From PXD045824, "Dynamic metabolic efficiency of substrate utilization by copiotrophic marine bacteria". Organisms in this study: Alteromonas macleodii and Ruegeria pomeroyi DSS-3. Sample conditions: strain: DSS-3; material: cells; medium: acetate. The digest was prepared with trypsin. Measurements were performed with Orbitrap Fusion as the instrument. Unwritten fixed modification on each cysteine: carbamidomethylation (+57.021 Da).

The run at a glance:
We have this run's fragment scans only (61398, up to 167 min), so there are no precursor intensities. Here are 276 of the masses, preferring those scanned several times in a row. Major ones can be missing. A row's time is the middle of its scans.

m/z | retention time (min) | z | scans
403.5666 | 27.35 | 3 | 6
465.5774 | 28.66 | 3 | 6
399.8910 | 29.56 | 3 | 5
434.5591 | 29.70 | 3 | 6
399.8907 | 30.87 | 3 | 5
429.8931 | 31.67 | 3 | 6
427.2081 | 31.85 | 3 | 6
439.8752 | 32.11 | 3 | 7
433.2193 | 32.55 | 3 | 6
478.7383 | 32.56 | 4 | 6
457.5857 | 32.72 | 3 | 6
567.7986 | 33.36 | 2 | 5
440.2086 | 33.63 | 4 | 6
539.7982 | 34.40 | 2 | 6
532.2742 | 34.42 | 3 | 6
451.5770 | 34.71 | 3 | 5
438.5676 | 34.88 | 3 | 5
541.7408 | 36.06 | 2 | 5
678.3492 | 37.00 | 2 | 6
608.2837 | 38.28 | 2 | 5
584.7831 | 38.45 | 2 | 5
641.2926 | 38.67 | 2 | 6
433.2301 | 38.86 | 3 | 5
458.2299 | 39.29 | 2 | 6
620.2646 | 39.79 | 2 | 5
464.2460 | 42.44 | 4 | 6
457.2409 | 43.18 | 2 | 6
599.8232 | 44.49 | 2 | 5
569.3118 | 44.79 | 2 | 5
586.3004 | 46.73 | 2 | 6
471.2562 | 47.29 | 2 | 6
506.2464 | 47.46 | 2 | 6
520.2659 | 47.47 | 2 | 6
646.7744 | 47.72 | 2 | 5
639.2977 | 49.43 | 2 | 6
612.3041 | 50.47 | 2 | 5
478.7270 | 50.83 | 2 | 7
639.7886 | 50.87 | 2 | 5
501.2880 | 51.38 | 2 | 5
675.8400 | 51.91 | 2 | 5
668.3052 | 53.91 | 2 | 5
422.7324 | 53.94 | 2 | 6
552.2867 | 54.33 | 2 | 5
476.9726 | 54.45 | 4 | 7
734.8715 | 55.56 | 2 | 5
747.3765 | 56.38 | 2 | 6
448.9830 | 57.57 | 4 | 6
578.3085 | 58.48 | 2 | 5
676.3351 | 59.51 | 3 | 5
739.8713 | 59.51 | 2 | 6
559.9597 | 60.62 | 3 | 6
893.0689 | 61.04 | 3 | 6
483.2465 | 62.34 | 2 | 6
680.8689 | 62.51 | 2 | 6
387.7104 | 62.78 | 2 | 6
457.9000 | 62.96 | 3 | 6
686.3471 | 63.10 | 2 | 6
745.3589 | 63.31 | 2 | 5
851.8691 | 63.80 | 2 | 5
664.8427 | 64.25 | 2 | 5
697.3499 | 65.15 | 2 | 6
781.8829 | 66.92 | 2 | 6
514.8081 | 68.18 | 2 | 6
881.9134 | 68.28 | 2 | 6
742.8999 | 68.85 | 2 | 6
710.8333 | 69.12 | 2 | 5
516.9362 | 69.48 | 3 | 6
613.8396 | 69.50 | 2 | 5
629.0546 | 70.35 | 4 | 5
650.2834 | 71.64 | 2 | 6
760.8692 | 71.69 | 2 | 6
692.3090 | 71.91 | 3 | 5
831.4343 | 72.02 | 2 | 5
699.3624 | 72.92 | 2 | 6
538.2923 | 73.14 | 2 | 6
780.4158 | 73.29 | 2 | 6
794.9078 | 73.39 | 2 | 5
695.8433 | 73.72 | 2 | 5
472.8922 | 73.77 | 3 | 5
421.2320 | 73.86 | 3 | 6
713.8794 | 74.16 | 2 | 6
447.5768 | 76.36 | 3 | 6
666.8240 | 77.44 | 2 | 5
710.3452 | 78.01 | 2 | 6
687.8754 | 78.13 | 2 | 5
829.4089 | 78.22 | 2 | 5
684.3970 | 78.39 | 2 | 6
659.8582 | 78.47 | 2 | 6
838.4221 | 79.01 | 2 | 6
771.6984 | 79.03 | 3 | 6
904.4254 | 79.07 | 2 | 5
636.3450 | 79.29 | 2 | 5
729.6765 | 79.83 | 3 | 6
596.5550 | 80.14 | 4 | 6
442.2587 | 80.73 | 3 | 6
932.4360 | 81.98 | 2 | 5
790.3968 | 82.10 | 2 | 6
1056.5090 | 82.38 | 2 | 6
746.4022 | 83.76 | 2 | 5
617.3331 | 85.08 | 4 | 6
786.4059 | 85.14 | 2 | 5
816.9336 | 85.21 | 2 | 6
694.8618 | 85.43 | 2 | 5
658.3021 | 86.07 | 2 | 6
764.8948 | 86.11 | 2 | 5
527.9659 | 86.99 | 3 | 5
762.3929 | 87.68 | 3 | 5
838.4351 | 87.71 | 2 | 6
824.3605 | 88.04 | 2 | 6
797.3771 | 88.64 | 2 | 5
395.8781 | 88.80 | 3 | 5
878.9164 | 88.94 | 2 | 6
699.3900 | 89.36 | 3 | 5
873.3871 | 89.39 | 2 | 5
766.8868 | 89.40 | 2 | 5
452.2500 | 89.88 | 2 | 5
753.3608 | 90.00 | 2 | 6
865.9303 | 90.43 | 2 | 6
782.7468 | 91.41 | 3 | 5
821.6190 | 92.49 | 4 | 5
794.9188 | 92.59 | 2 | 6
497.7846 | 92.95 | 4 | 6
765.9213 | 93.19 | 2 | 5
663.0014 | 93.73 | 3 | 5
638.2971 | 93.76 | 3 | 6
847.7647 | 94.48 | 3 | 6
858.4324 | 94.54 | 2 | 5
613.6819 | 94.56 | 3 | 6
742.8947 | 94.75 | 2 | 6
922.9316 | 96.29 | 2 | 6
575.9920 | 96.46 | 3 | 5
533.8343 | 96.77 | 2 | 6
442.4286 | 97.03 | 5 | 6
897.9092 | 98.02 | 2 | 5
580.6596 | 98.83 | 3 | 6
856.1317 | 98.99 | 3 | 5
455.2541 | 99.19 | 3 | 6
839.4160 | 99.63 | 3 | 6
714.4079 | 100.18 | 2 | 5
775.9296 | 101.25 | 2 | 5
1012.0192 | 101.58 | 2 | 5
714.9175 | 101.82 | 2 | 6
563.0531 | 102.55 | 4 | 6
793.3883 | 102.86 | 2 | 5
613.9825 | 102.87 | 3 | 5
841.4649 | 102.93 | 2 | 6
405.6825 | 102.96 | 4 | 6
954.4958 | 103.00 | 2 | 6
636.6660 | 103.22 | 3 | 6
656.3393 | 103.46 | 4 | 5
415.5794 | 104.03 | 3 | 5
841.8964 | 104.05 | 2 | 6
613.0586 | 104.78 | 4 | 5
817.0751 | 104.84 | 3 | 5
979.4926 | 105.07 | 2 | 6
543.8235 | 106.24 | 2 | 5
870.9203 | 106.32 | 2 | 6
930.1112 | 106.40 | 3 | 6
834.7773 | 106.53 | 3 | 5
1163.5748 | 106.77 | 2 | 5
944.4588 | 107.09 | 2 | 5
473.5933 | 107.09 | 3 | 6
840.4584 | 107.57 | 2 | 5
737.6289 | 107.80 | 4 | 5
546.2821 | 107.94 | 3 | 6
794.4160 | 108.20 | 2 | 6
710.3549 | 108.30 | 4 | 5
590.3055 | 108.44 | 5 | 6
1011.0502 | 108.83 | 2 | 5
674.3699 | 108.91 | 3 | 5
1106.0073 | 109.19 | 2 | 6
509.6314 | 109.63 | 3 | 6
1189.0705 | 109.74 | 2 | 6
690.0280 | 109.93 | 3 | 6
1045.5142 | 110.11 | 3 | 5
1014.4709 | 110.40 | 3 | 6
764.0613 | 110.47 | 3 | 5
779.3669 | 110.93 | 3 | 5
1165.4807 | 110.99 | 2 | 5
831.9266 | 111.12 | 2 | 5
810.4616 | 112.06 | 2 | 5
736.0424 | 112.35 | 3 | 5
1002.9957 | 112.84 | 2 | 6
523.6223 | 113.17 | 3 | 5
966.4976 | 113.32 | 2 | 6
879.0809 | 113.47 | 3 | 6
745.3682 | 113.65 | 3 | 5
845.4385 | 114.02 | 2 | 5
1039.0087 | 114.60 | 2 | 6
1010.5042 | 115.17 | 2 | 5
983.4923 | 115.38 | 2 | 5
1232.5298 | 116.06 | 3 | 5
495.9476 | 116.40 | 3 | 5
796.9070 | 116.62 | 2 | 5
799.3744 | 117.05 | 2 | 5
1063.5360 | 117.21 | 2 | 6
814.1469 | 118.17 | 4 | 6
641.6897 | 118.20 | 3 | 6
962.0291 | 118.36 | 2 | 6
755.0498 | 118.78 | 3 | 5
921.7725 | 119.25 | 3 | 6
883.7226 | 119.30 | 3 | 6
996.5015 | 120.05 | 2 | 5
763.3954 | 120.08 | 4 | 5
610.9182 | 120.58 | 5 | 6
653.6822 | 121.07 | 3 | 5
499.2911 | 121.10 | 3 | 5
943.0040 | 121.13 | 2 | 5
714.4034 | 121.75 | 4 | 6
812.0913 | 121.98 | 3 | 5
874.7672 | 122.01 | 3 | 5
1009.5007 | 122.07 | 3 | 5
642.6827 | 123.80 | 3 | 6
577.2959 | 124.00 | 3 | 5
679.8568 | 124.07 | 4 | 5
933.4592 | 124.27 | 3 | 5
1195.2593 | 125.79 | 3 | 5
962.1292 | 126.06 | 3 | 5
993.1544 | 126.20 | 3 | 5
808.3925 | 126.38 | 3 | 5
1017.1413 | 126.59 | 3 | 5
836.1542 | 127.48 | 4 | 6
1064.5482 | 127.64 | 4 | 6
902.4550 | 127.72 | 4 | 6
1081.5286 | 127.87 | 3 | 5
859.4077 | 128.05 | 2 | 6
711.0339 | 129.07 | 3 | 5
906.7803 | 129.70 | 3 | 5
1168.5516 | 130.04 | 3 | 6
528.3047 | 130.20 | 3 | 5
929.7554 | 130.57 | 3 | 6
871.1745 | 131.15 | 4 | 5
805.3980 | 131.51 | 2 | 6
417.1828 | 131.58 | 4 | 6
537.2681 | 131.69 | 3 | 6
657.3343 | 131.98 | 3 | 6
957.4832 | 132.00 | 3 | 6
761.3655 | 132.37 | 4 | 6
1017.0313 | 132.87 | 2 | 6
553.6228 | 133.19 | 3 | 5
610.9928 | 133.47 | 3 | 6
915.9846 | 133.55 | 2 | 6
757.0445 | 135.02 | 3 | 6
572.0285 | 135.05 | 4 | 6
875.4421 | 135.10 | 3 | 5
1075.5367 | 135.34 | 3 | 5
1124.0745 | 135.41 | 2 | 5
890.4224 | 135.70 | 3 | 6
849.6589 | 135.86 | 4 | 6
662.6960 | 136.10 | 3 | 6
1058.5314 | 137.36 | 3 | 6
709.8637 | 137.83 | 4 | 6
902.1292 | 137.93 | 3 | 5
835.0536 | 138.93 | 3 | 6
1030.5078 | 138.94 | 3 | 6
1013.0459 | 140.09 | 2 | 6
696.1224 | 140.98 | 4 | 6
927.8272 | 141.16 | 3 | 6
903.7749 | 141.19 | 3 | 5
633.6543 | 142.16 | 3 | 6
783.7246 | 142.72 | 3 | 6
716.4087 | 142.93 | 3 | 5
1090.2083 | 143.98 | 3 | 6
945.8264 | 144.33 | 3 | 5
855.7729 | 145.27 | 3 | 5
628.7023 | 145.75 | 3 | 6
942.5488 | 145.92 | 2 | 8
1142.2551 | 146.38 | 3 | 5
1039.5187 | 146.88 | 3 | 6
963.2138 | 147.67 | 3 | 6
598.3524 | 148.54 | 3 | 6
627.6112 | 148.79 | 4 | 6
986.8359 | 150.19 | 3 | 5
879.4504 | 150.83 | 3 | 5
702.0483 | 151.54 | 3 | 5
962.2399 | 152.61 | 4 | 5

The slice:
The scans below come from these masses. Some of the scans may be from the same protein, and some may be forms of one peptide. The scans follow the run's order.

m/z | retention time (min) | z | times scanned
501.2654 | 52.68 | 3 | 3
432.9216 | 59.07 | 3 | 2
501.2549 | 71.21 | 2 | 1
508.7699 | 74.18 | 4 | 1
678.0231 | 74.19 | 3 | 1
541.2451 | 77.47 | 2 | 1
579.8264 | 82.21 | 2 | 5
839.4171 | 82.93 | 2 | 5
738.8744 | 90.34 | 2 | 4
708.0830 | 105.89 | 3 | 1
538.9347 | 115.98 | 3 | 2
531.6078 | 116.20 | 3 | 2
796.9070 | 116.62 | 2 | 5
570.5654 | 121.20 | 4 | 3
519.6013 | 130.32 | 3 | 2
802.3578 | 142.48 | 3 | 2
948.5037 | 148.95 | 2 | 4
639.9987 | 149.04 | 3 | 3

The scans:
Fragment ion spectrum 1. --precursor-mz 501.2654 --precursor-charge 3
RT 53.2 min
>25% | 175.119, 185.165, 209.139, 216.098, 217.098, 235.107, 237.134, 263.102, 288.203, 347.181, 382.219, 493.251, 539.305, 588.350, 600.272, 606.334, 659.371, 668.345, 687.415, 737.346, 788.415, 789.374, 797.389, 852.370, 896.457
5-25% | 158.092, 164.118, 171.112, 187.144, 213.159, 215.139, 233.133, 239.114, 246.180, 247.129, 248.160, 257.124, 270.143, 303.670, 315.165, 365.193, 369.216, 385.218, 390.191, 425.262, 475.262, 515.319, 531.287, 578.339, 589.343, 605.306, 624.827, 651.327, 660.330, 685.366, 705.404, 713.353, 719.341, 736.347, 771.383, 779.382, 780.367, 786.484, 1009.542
Possible sequences: {"HVQQLVEENHLR": 0.99}
From: Isocitrate dehydrogenase [NADP] (icd, Q5LKR6)
Peak annotations: y1+ 175.119; y2+ 288.203; y3+ 425.262; y4+ 539.305; y5+ 668.345; y6+ 797.389; y7+ 896.457; y8+ 1009.542; b2+ 237.134; b3+ 365.193; b4+ 493.251; b4++ 247.129; b5+ 606.334; b5++ 303.670; b6+ 705.404; y1-NH3+ 158.092; y6-H2O+ 779.382; y6-NH3+ 780.367; y6-H2O++ 390.191; b3-H2O+ 347.181; a2+ 209.139; a5+ 578.339; int LV-CO 185.165; int LV 213.159; int QQ 257.124
Likely interfering peptide: DRGGDVIEGSPTAVK (3+), giving y2+ 246.180; y5+ 515.319; b6+ 600.272; y7+ 659.371; b7+ 713.353; y8+ 788.415

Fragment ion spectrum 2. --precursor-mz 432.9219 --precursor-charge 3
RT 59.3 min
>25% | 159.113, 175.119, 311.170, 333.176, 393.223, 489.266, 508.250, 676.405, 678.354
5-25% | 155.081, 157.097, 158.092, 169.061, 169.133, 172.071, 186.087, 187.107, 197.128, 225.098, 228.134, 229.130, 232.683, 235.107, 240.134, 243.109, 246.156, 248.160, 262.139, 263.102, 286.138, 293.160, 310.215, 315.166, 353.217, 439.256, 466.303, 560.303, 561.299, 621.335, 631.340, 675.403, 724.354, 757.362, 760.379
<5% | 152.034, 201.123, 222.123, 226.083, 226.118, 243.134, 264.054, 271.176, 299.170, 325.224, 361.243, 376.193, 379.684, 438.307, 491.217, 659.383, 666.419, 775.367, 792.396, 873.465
Possible sequences: {"VKPVLEAAGVADK": 0.99}
From: Isocitrate dehydrogenase [NADP] (icd, Q5LKR6)
Peak annotations: y2+ 262.139; y3+ 333.176; y5+ 489.266; y6+ 560.303; y7+ 631.340; y8+ 760.379; y9+ 873.465; b3+ 325.224; b6+ 666.419; y3-H2O+ 315.166

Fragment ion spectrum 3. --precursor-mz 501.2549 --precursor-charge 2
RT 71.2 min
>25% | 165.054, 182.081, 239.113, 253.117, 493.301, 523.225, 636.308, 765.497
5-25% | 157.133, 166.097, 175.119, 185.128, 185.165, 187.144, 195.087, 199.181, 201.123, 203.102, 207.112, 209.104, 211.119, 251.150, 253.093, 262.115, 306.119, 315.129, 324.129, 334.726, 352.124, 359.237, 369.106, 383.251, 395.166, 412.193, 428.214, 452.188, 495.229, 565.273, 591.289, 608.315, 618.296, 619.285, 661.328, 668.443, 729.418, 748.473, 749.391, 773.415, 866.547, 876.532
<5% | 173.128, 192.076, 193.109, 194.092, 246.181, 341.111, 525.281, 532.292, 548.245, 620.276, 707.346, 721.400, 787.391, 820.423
Possible sequences: {"AHDAQLIAY": 0.99}
From: Isocitrate dehydrogenase [NADP] (icd, Q5LKR6)
Peak annotations: y1+ 182.081; y2+ 253.117; b2+ 209.104; b3+ 324.129; b4+ 395.166; b5+ 523.225; b5++ 262.115; b6+ 636.308; b7+ 749.391; b8+ 820.423; b3-H2O+ 306.119; b6-H2O+ 618.296; b6-NH3+ 619.285; a5+ 495.229; a6+ 608.315; a7+ 721.400; int IA-CO 157.133; int IA 185.128; int HD 253.093; int DAQ 315.129; int DAQL 428.214; int HDAQ 452.188

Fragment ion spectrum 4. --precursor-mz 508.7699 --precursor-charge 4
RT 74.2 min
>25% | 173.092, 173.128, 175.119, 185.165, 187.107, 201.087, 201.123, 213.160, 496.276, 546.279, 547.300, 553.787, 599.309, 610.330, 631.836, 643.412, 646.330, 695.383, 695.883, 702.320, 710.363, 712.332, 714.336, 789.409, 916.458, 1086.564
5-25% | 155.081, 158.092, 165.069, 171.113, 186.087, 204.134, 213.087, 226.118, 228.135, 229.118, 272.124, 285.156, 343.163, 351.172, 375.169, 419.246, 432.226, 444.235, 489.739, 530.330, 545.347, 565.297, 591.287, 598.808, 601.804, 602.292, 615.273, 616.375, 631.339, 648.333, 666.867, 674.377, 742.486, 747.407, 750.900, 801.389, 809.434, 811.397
Possible sequences: {"AAEAATQGILDFNRSPSRK": 0.90}
From: Isocitrate dehydrogenase [NADP] (icd, Q5LKR6)
Peak annotations: y8++ 496.276; y9++ 553.787; y10++ 610.330; y11++ 666.867; y12++ 695.383; b3+ 272.124; b4+ 343.163; y13-NH3++ 750.900; y12++ M+1 695.883
Likely interfering peptide: M[+15.9949]QVILLER (2+), giving y1+ 175.119; b3+ 375.169; y4+ 530.330; y5+ 643.412; y6+ 742.486

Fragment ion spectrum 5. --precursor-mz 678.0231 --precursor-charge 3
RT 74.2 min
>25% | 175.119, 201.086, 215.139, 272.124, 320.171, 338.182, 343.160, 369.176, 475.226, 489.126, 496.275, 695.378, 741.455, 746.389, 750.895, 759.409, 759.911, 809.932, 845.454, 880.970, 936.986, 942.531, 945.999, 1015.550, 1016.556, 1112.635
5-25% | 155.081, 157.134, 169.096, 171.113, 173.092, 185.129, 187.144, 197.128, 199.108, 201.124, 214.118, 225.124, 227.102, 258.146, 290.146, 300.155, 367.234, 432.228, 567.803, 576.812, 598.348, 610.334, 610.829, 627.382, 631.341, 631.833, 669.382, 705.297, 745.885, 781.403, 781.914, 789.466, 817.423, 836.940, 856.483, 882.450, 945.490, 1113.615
Same neutral mass as scan 4, in a different charge state and at about the same time. Recurring here: that scan's b3+, b4+, y8++, y10++ and y12++.
Possible sequences: {"AAEAATQGILDFNRSPSRK": 0.90}
From: Isocitrate dehydrogenase [NADP] (icd, Q5LKR6)
Peak annotations: y8++ 496.275; y10++ 610.334; y12++ 695.378; y13++ 759.409; y14++ 809.932; y15++ 845.454; y16++ 880.970; y17++ 945.490; b3+ 272.124; b4+ 343.160; y13-NH3++ 750.895; y15-NH3++ 836.940; y17-NH3++ 936.986; y13++ M+1 759.911; y17++ M+1 945.999

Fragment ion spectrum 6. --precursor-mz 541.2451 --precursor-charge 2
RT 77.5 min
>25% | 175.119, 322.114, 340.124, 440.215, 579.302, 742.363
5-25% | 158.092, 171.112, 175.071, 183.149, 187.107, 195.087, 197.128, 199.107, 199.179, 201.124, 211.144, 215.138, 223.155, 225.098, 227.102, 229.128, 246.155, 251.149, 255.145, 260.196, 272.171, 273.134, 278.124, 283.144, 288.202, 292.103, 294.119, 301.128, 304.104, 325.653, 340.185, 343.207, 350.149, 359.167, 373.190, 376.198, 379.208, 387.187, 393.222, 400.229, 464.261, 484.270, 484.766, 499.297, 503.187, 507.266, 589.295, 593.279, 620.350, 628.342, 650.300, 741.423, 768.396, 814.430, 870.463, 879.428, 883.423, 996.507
Possible sequences: {"DSHYWFAR": 0.99}
From: Isocitrate dehydrogenase [NADP] (icd, Q5LKR6)
Peak annotations: y1+ 175.119; y2+ 246.155; y3+ 393.222; y4+ 579.302; y5+ 742.363; y6+ 879.428; y6++ 440.215; b3+ 340.124; b4+ 503.187; y1-NH3+ 158.092; y2-NH3+ 229.128; y3-NH3+ 376.198; b3-H2O+ 322.114; a2+ 175.071; int SH 225.098; int HY-CO 273.134; int HY 301.128; int YW 350.149

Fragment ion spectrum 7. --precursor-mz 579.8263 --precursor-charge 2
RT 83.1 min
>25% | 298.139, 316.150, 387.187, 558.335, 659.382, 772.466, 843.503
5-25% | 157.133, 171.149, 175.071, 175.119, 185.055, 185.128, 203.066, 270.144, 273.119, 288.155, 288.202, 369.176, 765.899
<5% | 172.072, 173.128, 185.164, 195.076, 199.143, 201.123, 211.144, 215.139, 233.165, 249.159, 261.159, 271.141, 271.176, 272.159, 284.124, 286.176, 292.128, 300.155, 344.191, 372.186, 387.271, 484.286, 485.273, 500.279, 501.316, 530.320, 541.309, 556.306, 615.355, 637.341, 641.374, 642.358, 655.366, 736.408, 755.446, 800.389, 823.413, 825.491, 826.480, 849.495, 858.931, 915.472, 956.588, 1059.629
Possible sequences: {"DSIAITGNVLR": 0.99}
From: Isocitrate dehydrogenase [NADP] (icd, Q5LKR6)
Peak annotations: y1+ 175.119; y2+ 288.202; y3+ 387.271; y4+ 501.316; y5+ 558.335; y6+ 659.382; y7+ 772.466; y8+ 843.503; y9+ 956.588; b2+ 203.066; b3+ 316.150; b4+ 387.187; y2-NH3+ 271.176; y4-NH3+ 484.286; y5-NH3+ 541.309; y6-H2O+ 641.374; y6-NH3+ 642.358; y7-NH3+ 755.446; y8-H2O+ 825.491; y8-NH3+ 826.480; b2-H2O+ 185.055; b3-H2O+ 298.139; b4-H2O+ 369.176; a2+ 175.071; a3+ 288.155; int IA-CO 157.133; int GN 172.072; int SI-CO 173.128; int IA 185.128; int SI 201.123; int IT 215.139; int GNV 271.141; int SIA 272.159; int TGN 273.119; int AIT 286.176; int TGNV 372.186

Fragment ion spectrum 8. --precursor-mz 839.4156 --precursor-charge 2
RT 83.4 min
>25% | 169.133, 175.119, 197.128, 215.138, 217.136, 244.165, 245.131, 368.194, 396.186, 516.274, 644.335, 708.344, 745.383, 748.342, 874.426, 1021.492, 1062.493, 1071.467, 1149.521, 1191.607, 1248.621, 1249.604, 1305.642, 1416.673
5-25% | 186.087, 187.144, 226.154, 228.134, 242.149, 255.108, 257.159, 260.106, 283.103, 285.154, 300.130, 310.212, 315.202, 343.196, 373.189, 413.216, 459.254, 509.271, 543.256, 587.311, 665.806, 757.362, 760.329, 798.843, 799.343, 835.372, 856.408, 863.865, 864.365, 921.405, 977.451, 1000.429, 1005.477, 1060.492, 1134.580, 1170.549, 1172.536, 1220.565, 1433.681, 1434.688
Possible sequences: {"LMQGGGLFETGAGGSAPK": 0.99}
From: Isocitrate dehydrogenase [NADP] (icd, Q5LKR6)
Peak annotations: y2+ 244.165; y3+ 315.202; y5+ 459.254; y6+ 516.274; y7+ 587.311; y8+ 644.335; y9+ 745.383; y10+ 874.426; y11+ 1021.492; y12+ 1134.580; y13+ 1191.607; y14+ 1248.621; y15+ 1305.642; b2+ 245.131; b3+ 373.189; y2-H2O+ 226.154; y10-H2O+ 856.408; y16-H2O++ 708.344; a2+ 217.136; int QG 186.087; int GGL 228.134; int MQ 260.106; int QGGG 300.130
Likely interfering peptide: IGNDCLLMAGCHVAHDCQLGDR (3+), giving y1+ 175.119; b3+ 285.154; y6+ 748.342; y8+ 1000.429; y9+ 1071.467

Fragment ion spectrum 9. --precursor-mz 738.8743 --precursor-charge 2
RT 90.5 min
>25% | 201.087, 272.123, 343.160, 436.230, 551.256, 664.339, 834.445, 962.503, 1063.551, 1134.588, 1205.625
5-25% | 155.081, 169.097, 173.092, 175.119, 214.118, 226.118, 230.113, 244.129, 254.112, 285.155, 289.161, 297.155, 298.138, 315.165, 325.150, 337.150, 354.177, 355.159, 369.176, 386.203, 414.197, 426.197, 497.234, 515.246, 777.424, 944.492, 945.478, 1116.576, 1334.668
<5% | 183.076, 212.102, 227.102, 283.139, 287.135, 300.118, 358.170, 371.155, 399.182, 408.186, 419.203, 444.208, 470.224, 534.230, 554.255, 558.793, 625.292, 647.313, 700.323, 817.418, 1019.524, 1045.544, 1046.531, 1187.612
Possible sequences: {"AAEAATQGILDFNR": 0.99}
From: Isocitrate dehydrogenase [NADP] (icd, Q5LKR6)
Peak annotations: y1+ 175.119; y2+ 289.161; y3+ 436.230; y4+ 551.256; y5+ 664.339; y6+ 777.424; y7+ 834.445; y8+ 962.503; y9+ 1063.551; y10+ 1134.588; y11+ 1205.625; y12+ 1334.668; b3+ 272.123; b4+ 343.160; b5+ 414.197; b6+ 515.246; b8+ 700.323; y3-NH3+ 419.203; y4-NH3+ 534.230; y5-NH3+ 647.313; y7-NH3+ 817.418; y8-H2O+ 944.492; y8-NH3+ 945.478; y9-H2O+ 1045.544; y9-NH3+ 1046.531; y10-H2O+ 1116.576; y10-H2O++ 558.793; y11-H2O+ 1187.612; b3-H2O+ 254.112; b4-H2O+ 325.150; b6-H2O+ 497.234; b7-H2O+ 625.292; a3+ 244.129; a4+ 315.165; a5+ 386.203; int AT-H2O 155.081; int AT 173.092; int AE-H2O 183.076; int AE 201.087; int TQ-H2O 212.102; int TQ 230.113; int TQG 287.135; int ATQG 358.170

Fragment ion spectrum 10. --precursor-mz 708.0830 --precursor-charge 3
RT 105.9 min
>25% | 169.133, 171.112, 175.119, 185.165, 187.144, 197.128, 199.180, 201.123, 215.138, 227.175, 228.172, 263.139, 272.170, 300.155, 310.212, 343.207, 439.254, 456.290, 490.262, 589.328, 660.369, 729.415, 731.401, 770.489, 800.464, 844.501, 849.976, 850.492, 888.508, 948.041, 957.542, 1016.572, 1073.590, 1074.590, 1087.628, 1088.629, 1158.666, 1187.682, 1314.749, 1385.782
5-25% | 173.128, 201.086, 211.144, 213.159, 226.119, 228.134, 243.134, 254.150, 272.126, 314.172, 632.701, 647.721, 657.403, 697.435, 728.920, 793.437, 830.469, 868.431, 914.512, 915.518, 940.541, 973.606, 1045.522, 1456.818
Compared with scan 2, this peptide measures about 825.48 Da heavier. Moved by the same mass: that scan's y2+ to 1087.628 (y9+ here), y3+ to 1158.666 (y10+ here), y5+ to 1314.749 (y12+ here), y6+ to 1385.782 (y13+ here), y7+ to 1456.818 (y14+ here).
Possible sequences: {"VKPVLEAAGVADKFQILAPR": 0.99}
From: Isocitrate dehydrogenase [NADP] (icd, Q5LKR6)
Peak annotations: y1+ 175.119; y2+ 272.170; y3+ 343.207; y4+ 456.290; y6+ 697.435; y7+ 844.501; y9+ 1087.628; y10+ 1158.666; y12+ 1314.749; y13+ 1385.782; y14+ 1456.818; y14++ 728.920; y15++ 793.437; y16++ 849.976; y18++ 948.041; b2+ 228.172; b2-NH3+ 211.144; int AGV 228.134; int EAA 272.126; int PVL 310.212; int LEA 314.172; int PVLE 439.254; y9+ M+1 1088.629

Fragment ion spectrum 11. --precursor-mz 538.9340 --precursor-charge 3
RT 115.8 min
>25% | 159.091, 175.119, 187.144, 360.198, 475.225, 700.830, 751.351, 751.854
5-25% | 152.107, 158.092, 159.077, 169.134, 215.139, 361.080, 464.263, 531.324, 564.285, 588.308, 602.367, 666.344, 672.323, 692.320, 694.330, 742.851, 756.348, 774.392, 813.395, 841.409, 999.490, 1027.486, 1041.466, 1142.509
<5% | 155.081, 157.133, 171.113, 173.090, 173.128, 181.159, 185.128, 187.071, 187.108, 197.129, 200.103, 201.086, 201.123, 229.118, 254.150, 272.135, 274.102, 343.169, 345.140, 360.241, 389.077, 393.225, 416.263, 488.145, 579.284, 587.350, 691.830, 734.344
Possible sequences: {"LTGSEAIFWLDANR plus a sodium ion in place of a proton (+21.982 Da), site not determined": 0.90}
From: Isocitrate dehydrogenase [NADP] (icd, Q5LKR6)
Peak annotations: y1+ 175.119; y3+ 360.198; y4+ 475.225; y5+ 588.308; y6+ 774.392; y11++ 672.323; y12++ 700.830; y13++ 751.351; b2+ 215.139; b7+ 694.330; b8+ 841.409; b9+ 1027.486; y1-NH3+ 158.092; y2-NH3+ 272.135; y3-NH3+ 343.169; y12-H2O++ 691.830; y12-NH3++ 692.320; y13-NH3++ 742.851; b2-H2O+ 197.129; b3-H2O+ 254.150; a2+ 187.144; a7+ 666.344; a9+ 999.490; int AI-CO 157.133; int TG 159.077; int AI 185.128; int DA 187.071; int LD-CO 201.123; int LD 229.118; Imm-W 159.091; y13++ M+1 751.854

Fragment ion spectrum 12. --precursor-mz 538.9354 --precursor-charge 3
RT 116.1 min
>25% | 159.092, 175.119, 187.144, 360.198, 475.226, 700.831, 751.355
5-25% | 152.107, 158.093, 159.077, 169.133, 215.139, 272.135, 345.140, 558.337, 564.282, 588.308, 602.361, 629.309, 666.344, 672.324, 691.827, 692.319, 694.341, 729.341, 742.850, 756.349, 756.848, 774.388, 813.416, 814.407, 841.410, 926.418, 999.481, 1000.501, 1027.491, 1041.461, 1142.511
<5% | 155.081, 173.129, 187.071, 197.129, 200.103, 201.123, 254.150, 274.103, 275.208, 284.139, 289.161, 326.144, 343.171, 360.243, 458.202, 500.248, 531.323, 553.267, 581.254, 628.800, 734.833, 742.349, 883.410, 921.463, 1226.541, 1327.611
Same precursor as scan 11 and at about the same time. Shared peaks include scan 11's y1+, y3+, y4+, y5+, y6+, y11++, y12++ and y13++.
Possible sequences: {"LTGSEAIFWLDANR and a sodium ion in place of a proton (+21.982 Da), position not fixed by the fragments": 0.90}
From: Isocitrate dehydrogenase [NADP] (icd, Q5LKR6)
Peak annotations: y1+ 175.119; y2+ 289.161; y3+ 360.198; y4+ 475.226; y5+ 588.308; y6+ 774.388; y7+ 921.463; y10++ 628.800; y11++ 672.324; y12++ 700.831; y13++ 751.355; b2+ 215.139; b6+ 581.254; b7+ 694.341; b8+ 841.410; b9+ 1027.491; y1-NH3+ 158.093; y2-NH3+ 272.135; y3-NH3+ 343.171; y4-NH3+ 458.202; y12-H2O++ 691.827; y12-NH3++ 692.319; y13-H2O++ 742.349; y13-NH3++ 742.850; b2-H2O+ 197.129; b3-H2O+ 254.150; a2+ 187.144; a7+ 666.344; a8+ 813.416; int TG 159.077; int DA 187.071; Imm-W 159.092

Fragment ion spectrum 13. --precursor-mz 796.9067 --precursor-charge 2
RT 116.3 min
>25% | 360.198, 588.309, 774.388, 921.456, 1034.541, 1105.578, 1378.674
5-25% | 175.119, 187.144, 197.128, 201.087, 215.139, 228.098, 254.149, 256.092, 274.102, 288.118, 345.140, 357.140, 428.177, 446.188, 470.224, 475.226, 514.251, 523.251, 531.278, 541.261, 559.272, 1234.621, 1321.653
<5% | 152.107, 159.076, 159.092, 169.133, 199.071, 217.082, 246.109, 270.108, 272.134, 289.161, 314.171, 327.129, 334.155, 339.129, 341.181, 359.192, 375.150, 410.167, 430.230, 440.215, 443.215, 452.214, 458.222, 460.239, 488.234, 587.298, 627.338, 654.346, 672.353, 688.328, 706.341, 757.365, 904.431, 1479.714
Compared with scan 11, this peptide measures about 21.98 Da lighter. Shared peaks include scan 11's b2+, y1+, y3+, y4+, y5+ and y6+. Shifted by that mass: that scan's b7+ to 672.353.
Possible sequences: {"LTGSEAIFWLDANR": 0.99}
From: Isocitrate dehydrogenase [NADP] (icd, Q5LKR6)
Peak annotations: y1+ 175.119; y2+ 289.161; y3+ 360.198; y4+ 475.226; y5+ 588.309; y6+ 774.388; y7+ 921.456; y8+ 1034.541; y9+ 1105.578; y10+ 1234.621; y11+ 1321.653; y12+ 1378.674; y13+ 1479.714; b2+ 215.139; b4+ 359.192; b5+ 488.234; b6+ 559.272; b7+ 672.353; y2-NH3+ 272.134; y6-NH3+ 757.365; y7-NH3+ 904.431; b2-H2O+ 197.128; b3-H2O+ 254.149; b4-H2O+ 341.181; b5-H2O+ 470.224; b6-H2O+ 541.261; b7-H2O+ 654.346; a2+ 187.144; a5+ 460.239; a6+ 531.278; int TG 159.076; int SE-H2O 199.071; int EA 201.087; int SE 217.082; int TGS-H2O 228.098; int TGS 246.109; int GSE-H2O 256.092; int SEA-H2O 270.108; int GSE 274.102; int SEA 288.118; int EAI 314.171; int FW 334.155; int GSEA 345.140; int TGSE 375.150; Imm-W 159.092

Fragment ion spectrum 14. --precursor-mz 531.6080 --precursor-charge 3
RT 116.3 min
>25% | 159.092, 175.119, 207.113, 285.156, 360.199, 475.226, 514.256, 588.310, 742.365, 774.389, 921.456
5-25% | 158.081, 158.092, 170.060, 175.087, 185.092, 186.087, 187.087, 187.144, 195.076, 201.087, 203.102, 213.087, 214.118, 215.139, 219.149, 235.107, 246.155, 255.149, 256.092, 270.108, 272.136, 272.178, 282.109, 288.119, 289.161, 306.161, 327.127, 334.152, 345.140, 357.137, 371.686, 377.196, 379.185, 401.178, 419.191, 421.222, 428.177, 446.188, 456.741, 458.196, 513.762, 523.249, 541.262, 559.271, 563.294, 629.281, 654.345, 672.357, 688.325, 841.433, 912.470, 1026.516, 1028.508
The same neutral mass as scan 13, at another charge and at about the same time. Recurring here: that scan's b7+, y1+, y2+, y3+, y4+, y5+, y6+ and y7+.
Possible sequences: {"LTGSEAIFWLDANR": 0.99}
From: Isocitrate dehydrogenase [NADP] (icd, Q5LKR6)
Peak annotations: y1+ 175.119; y2+ 289.161; y3+ 360.199; y4+ 475.226; y5+ 588.310; y6+ 774.389; y7+ 921.456; b2+ 215.139; b6+ 559.271; b7+ 672.357; y1-NH3+ 158.092; y2-NH3+ 272.136; y4-NH3+ 458.196; y6-NH3++ 379.185; b6-H2O+ 541.262; b7-H2O+ 654.345; a2+ 187.144; int AN 186.087; int EA 201.087; int SEA-H2O 270.108; int SEA 288.119; int GSEA 345.140; Imm-W 159.092
Likely interfering peptide: ETSFVNAVLDHMAR (3+), giving y2+ 246.155; y3+ 377.196; y4+ 514.256; y5+ 629.281; y6+ 742.365; y7+ 841.433; y8+ 912.470; y9+ 1026.516

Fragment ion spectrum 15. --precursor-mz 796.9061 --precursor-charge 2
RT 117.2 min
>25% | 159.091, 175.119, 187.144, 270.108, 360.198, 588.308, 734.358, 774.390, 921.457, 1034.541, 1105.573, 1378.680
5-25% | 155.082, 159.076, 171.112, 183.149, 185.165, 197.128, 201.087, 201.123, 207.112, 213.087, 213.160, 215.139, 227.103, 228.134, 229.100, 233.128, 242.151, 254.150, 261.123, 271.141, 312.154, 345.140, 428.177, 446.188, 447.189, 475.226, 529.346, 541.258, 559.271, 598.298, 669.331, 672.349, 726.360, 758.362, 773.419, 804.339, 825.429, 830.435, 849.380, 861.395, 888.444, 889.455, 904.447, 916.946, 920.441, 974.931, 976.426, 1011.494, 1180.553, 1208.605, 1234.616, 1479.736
Same precursor as scan 13. Shared peaks include that scan's y5+, y6+, y7+, y8+, y9+, y10+, y12+ and y13+.
Possible sequences: {"LTGSEAIFWLDANR": 0.99}
From: Isocitrate dehydrogenase [NADP] (icd, Q5LKR6)
Peak annotations: y1+ 175.119; y3+ 360.198; y4+ 475.226; y5+ 588.308; y6+ 774.390; y7+ 921.457; y8+ 1034.541; y9+ 1105.573; y10+ 1234.616; y12+ 1378.680; y13+ 1479.736; b2+ 215.139; b6+ 559.271; b7+ 672.349; b2-H2O+ 197.128; b3-H2O+ 254.150; b6-H2O+ 541.258; a2+ 187.144; int TG 159.076; int GSEA 345.140; Imm-W 159.091
Likely interfering peptide: EAFHLAGVADPTPYADPEFWR (3+), giving b2+ 201.087; b5+ 598.298; b6+ 669.331; b7+ 726.360; y5+ 734.358; b8+ 825.429; b10+ 1011.494

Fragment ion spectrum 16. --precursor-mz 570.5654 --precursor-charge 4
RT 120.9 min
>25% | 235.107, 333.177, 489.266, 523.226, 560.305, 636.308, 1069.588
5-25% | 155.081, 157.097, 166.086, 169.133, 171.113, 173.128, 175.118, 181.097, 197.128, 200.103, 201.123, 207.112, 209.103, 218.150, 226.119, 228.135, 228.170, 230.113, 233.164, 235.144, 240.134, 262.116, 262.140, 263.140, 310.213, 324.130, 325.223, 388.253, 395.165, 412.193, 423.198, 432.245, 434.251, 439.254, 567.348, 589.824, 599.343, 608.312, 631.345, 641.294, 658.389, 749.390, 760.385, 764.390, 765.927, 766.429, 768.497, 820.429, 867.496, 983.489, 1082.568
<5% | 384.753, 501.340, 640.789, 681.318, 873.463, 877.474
Against scan 2, this peptide measures about 982.49 Da heavier. Recurring here: that scan's y2+, y3+, y5+, y6+, y7+, y8+ and y9+.
Possible sequences: {"AHDAQLIAYVKPVLEAAGVADK": 0.99}
From: Isocitrate dehydrogenase [NADP] (icd, Q5LKR6)
Peak annotations: y2+ 262.140; y3+ 333.177; y4+ 432.245; y5+ 489.266; y6+ 560.305; y7+ 631.345; y8+ 760.385; y9+ 873.463; y11+ 1069.588; y12++ 599.343; y15++ 765.927; b2+ 209.103; b3+ 324.130; b4+ 395.165; b5+ 523.226; b5++ 262.116; b6+ 636.308; b7+ 749.390; b8+ 820.429; b9+ 983.489; b10+ 1082.568; a6+ 608.312; int GV 157.097; int PV-CO 169.133; int VA 171.113; int PV 197.128; int AQ 200.103; int AY-CO 207.112; int AGV 228.135; int VK 228.170; int AY 235.107; int YV-CO 235.144; int YV 263.140; int PVL 310.213; int VKP 325.223; int PVLE 439.254; y15++ M+1 766.429

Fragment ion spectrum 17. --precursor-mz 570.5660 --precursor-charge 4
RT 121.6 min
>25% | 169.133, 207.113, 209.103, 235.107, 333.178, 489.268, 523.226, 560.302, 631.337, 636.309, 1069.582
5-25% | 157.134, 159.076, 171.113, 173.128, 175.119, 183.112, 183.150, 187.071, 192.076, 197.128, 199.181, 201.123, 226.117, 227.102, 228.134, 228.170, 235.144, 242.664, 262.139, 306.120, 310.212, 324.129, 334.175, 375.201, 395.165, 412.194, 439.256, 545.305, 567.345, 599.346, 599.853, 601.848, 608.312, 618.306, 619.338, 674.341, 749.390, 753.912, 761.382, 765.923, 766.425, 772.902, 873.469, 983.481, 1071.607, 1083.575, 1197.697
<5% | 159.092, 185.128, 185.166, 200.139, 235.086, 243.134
The same precursor as scan 16. The peaks in common include that scan's y3+, y5+, y6+, y7+, y9+, y11+, y12++ and y15++.
Possible sequences: {"AHDAQLIAYVKPVLEAAGVADK": 0.99}
From: Isocitrate dehydrogenase [NADP] (icd, Q5LKR6)
Peak annotations: y2+ 262.139; y3+ 333.178; y5+ 489.268; y6+ 560.302; y7+ 631.337; y9+ 873.469; y11+ 1069.582; y12+ 1197.697; y12++ 599.346; y15++ 765.923; b2+ 209.103; b3+ 324.129; b4+ 395.165; b5+ 523.226; b6+ 636.309; b7+ 749.390; b7++ 375.201; b9+ 983.481; b3-H2O+ 306.120; b6-H2O+ 618.306; a6+ 608.312; int IA-CO 157.134; int DA-CO 159.076; int PV-CO 169.133; int VA 171.113; int IA 185.128; int DA 187.071; int PV 197.128; int AY-CO 207.113; int AGV 228.134; int VK 228.170; int AY 235.107; int LE 243.134; int PVL 310.212; int AYV 334.175; int PVLE 439.256; y12++ M+1 599.853; y15++ M+1 766.425

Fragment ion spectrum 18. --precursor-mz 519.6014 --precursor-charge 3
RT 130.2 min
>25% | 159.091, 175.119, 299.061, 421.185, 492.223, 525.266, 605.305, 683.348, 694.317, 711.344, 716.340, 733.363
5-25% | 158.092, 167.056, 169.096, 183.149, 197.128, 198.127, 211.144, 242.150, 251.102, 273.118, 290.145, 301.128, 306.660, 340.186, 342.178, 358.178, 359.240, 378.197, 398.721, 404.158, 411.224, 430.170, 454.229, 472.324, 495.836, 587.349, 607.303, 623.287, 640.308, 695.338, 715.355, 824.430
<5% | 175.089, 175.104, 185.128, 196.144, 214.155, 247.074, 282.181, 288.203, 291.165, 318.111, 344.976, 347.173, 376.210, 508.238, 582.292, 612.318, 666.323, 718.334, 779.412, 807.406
Possible sequences: {"APIENWIQLAMDR": 0.99}
From: Isocitrate dehydrogenase [NADP] (icd, Q5LKR6)
Peak annotations: y1+ 175.119; y2+ 290.145; y3+ 421.185; y4+ 492.223; y5+ 605.305; y6+ 733.363; b2+ 169.096; b3+ 282.181; b4+ 411.224; b5+ 525.266; b6+ 711.344; b7+ 824.430; y1-NH3+ 158.092; y2-NH3+ 273.118; y3-NH3+ 404.158; y6-H2O+ 715.355; y6-NH3+ 716.340; y6-H2O++ 358.178; b5-NH3+ 508.238; b6-NH3+ 694.317; b7-NH3+ 807.406; a6+ 683.348; int PI-CO 183.149; int LA 185.128; int PI 211.144; int IQ-CO 214.155; int IQ 242.150; int MD 247.074; int NW 301.128; int AMD 318.111; int PIE 340.186; int ENW 430.170; int PIEN 454.229; int PIENW 640.308; Imm-W 159.091

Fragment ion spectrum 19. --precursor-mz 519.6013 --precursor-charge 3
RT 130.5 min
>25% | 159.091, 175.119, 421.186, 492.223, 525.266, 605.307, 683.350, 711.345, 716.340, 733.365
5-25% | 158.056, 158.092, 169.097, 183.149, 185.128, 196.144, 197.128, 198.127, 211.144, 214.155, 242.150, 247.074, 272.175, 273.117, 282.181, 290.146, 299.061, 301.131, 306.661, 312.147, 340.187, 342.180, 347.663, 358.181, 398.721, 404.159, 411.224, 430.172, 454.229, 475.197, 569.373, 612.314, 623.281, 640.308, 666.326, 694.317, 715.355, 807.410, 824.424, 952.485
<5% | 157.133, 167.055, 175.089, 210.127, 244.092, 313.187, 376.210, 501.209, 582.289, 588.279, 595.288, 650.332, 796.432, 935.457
Same precursor as scan 18 and at about the same time. Shared peaks include that scan's b6+, b7+, y1+, y2+, y3+, y4+, y5+ and y6+.
Possible sequences: {"APIENWIQLAMDR": 0.99}
From: Isocitrate dehydrogenase [NADP] (icd, Q5LKR6)
Peak annotations: y1+ 175.119; y2+ 290.146; y3+ 421.186; y4+ 492.223; y5+ 605.307; y6+ 733.365; b2+ 169.097; b3+ 282.181; b4+ 411.224; b5+ 525.266; b6+ 711.345; b7+ 824.424; b8+ 952.485; y1-NH3+ 158.092; y2-NH3+ 273.117; y3-NH3+ 404.159; y4-NH3+ 475.197; y5-NH3+ 588.279; y6-H2O+ 715.355; y6-NH3+ 716.340; y6-H2O++ 358.181; b6-NH3+ 694.317; b7-NH3+ 807.410; b8-NH3+ 935.457; a6+ 683.350; a7+ 796.432; int LA-CO 157.133; int PI-CO 183.149; int LA 185.128; int PI 211.144; int IQ-CO 214.155; int IQ 242.150; int EN 244.092; int MD 247.074; int NW 301.131; int QLA 313.187; int PIE 340.187; int ENW 430.172; int PIEN 454.229; int PIENW 640.308; Imm-W 159.091

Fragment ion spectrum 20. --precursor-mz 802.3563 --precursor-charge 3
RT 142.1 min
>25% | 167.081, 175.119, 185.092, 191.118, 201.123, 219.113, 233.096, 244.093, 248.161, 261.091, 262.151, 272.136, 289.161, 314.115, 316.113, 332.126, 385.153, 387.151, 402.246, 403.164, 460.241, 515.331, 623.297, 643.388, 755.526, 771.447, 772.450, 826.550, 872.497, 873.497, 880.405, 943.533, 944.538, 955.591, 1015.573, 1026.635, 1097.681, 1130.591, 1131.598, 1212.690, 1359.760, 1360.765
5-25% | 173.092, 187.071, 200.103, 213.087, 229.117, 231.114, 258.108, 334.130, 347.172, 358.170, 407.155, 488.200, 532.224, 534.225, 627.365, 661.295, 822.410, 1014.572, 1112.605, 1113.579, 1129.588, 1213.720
Possible sequences: {"WDSMGEFCALGESLNFLADSR": 0.60}
From: Isocitrate dehydrogenase [NADP] (icd, Q5LKR6), if the peptide is right
Peak annotations: y1+ 175.119; y2+ 262.151; y7+ 822.410
Likely interfering peptide: DQFDAAEAGLLALLR (2+), giving b2+ 244.093; y8+ 826.550; y9+ 955.591; y10+ 1026.635; y12+ 1212.690; y13+ 1359.760

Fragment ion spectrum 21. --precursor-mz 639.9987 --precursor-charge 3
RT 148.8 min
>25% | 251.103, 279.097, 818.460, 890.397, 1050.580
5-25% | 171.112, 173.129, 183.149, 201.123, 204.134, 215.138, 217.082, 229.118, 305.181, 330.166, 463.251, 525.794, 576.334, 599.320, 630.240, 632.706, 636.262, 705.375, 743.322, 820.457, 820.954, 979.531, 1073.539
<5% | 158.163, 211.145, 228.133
Possible sequences: {"DYLTDLFPILELGTSAK, carrying a sodium ion in place of a proton (+21.982 Da) at an undetermined site": 0.90}
From: Isocitrate dehydrogenase [NADP] (icd, Q5LKR6)
Peak annotations: y3+ 305.181; y5+ 463.251; y6+ 576.334; y7+ 705.375; y8+ 818.460; y15++ 820.457; b2+ 279.097; b5+ 630.240; b6+ 743.322; b7+ 890.397; y2-NH3+ 201.123; a2+ 251.103; int LG 171.112; int PI-CO 183.149; int PI 211.145; int LT 215.138; y15++ M+1 820.954

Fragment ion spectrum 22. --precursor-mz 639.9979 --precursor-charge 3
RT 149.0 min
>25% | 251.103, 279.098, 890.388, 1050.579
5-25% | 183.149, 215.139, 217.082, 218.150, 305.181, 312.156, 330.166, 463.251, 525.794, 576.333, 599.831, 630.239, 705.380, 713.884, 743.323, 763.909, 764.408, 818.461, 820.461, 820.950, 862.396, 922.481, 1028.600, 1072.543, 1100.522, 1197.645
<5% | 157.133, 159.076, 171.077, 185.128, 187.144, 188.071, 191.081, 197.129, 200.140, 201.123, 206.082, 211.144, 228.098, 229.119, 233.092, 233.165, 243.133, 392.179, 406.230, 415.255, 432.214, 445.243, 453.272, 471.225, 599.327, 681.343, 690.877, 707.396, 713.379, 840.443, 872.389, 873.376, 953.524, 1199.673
Possible sequences: unknown

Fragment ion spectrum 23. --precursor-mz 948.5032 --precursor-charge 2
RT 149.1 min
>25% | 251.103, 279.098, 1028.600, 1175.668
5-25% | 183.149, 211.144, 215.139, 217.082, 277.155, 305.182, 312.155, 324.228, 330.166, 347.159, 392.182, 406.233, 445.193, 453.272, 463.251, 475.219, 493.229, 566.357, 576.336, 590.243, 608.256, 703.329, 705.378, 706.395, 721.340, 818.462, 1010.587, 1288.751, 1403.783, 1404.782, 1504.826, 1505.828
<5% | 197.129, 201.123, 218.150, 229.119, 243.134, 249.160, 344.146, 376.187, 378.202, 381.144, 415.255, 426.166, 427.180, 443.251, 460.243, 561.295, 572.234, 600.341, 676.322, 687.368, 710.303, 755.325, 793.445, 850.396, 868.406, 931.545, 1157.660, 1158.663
Relative to scan 21, the neutral mass is about 21.98 Da lighter. The peaks in common include that scan's b2+, y3+, y5+, y6+, y7+ and y8+. Moved by the same mass: scan 21's b5+ to 608.256, b6+ to 721.340, b7+ to 868.406.
Possible sequences: {"DYLTDLFPILELGTSAK": 0.99}
From: Isocitrate dehydrogenase [NADP] (icd, Q5LKR6)
Peak annotations: y2+ 218.150; y3+ 305.182; y4+ 406.233; y5+ 463.251; y6+ 576.336; y7+ 705.378; y8+ 818.462; y9+ 931.545; y10+ 1028.600; y11+ 1175.668; y12+ 1288.751; y13+ 1403.783; y14+ 1504.826; b2+ 279.098; b3+ 392.182; b4+ 493.229; b5+ 608.256; b6+ 721.340; b7+ 868.406; y2-NH3+ 201.123; y7-H2O+ 687.368; y10-H2O+ 1010.587; y11-H2O+ 1157.660; b4-H2O+ 475.219; b5-H2O+ 590.243; b6-H2O+ 703.329; b7-H2O+ 850.396; a2+ 251.103; int PI-CO 183.149; int LT-H2O 197.129; int PI 211.144; int LT 215.139; int TD 217.082; int DL 229.119; int LE 243.134; int YL-CO 249.160; int YL 277.155; int LTD-H2O 312.155; int PIL 324.228; int LTD 330.166; int DLF 376.187; int YLT 378.202; int LTDL 443.251; int PILE 453.272; int PILEL 566.357; y11-H2O+ M+1 1158.663; y13+ M+1 1404.782; y14+ M+1 1505.828

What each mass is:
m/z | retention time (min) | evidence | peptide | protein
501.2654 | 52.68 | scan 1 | HVQQLVEENHLR | icd
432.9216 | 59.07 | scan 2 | VKPVLEAAGVADK | icd
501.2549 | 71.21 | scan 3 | AHDAQLIAY | icd
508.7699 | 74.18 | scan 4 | AAEAATQGILDFNRSPSRK | icd
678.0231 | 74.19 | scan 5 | AAEAATQGILDFNRSPSRK | icd
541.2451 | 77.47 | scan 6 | DSHYWFAR | icd
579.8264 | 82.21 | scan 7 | DSIAITGNVLR | icd
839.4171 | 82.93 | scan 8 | LMQGGGLFETGAGGSAPK | icd
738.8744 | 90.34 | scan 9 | AAEAATQGILDFNR | icd
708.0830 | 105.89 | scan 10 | VKPVLEAAGVADKFQILAPR | icd
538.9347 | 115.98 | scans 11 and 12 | LTGSEAIFWLDANR with a sodium ion in place of a proton (+21.982 Da) (unlocalised) | icd
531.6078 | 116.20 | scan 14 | LTGSEAIFWLDANR | icd
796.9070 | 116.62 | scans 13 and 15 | LTGSEAIFWLDANR | icd
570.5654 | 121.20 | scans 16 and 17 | AHDAQLIAYVKPVLEAAGVADK | icd
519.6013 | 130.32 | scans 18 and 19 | APIENWIQLAMDR | icd
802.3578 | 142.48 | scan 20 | WDSMGEFCALGESLNFLADSR (uncertain) | icd, if the peptide is right
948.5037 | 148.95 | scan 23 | DYLTDLFPILELGTSAK | icd
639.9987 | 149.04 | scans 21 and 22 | DYLTDLFPILELGTSAK with a sodium ion in place of a proton (+21.982 Da); the site is not settled | icd

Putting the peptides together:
- Scans 1, 2, 3, 4, 5, 6, 7, 8, 9, 10, 11, 12, 13, 14, 15, 16, 17, 18, 19, 21 and 23: 13 peptides of Isocitrate dehydrogenase [NADP] (icd, Q5LKR6). These scans cover residues 464-476, 479-521, 536-563, 570-599, 631-649 and 657-664 of its 737 residues. Scan 20 may belong here too.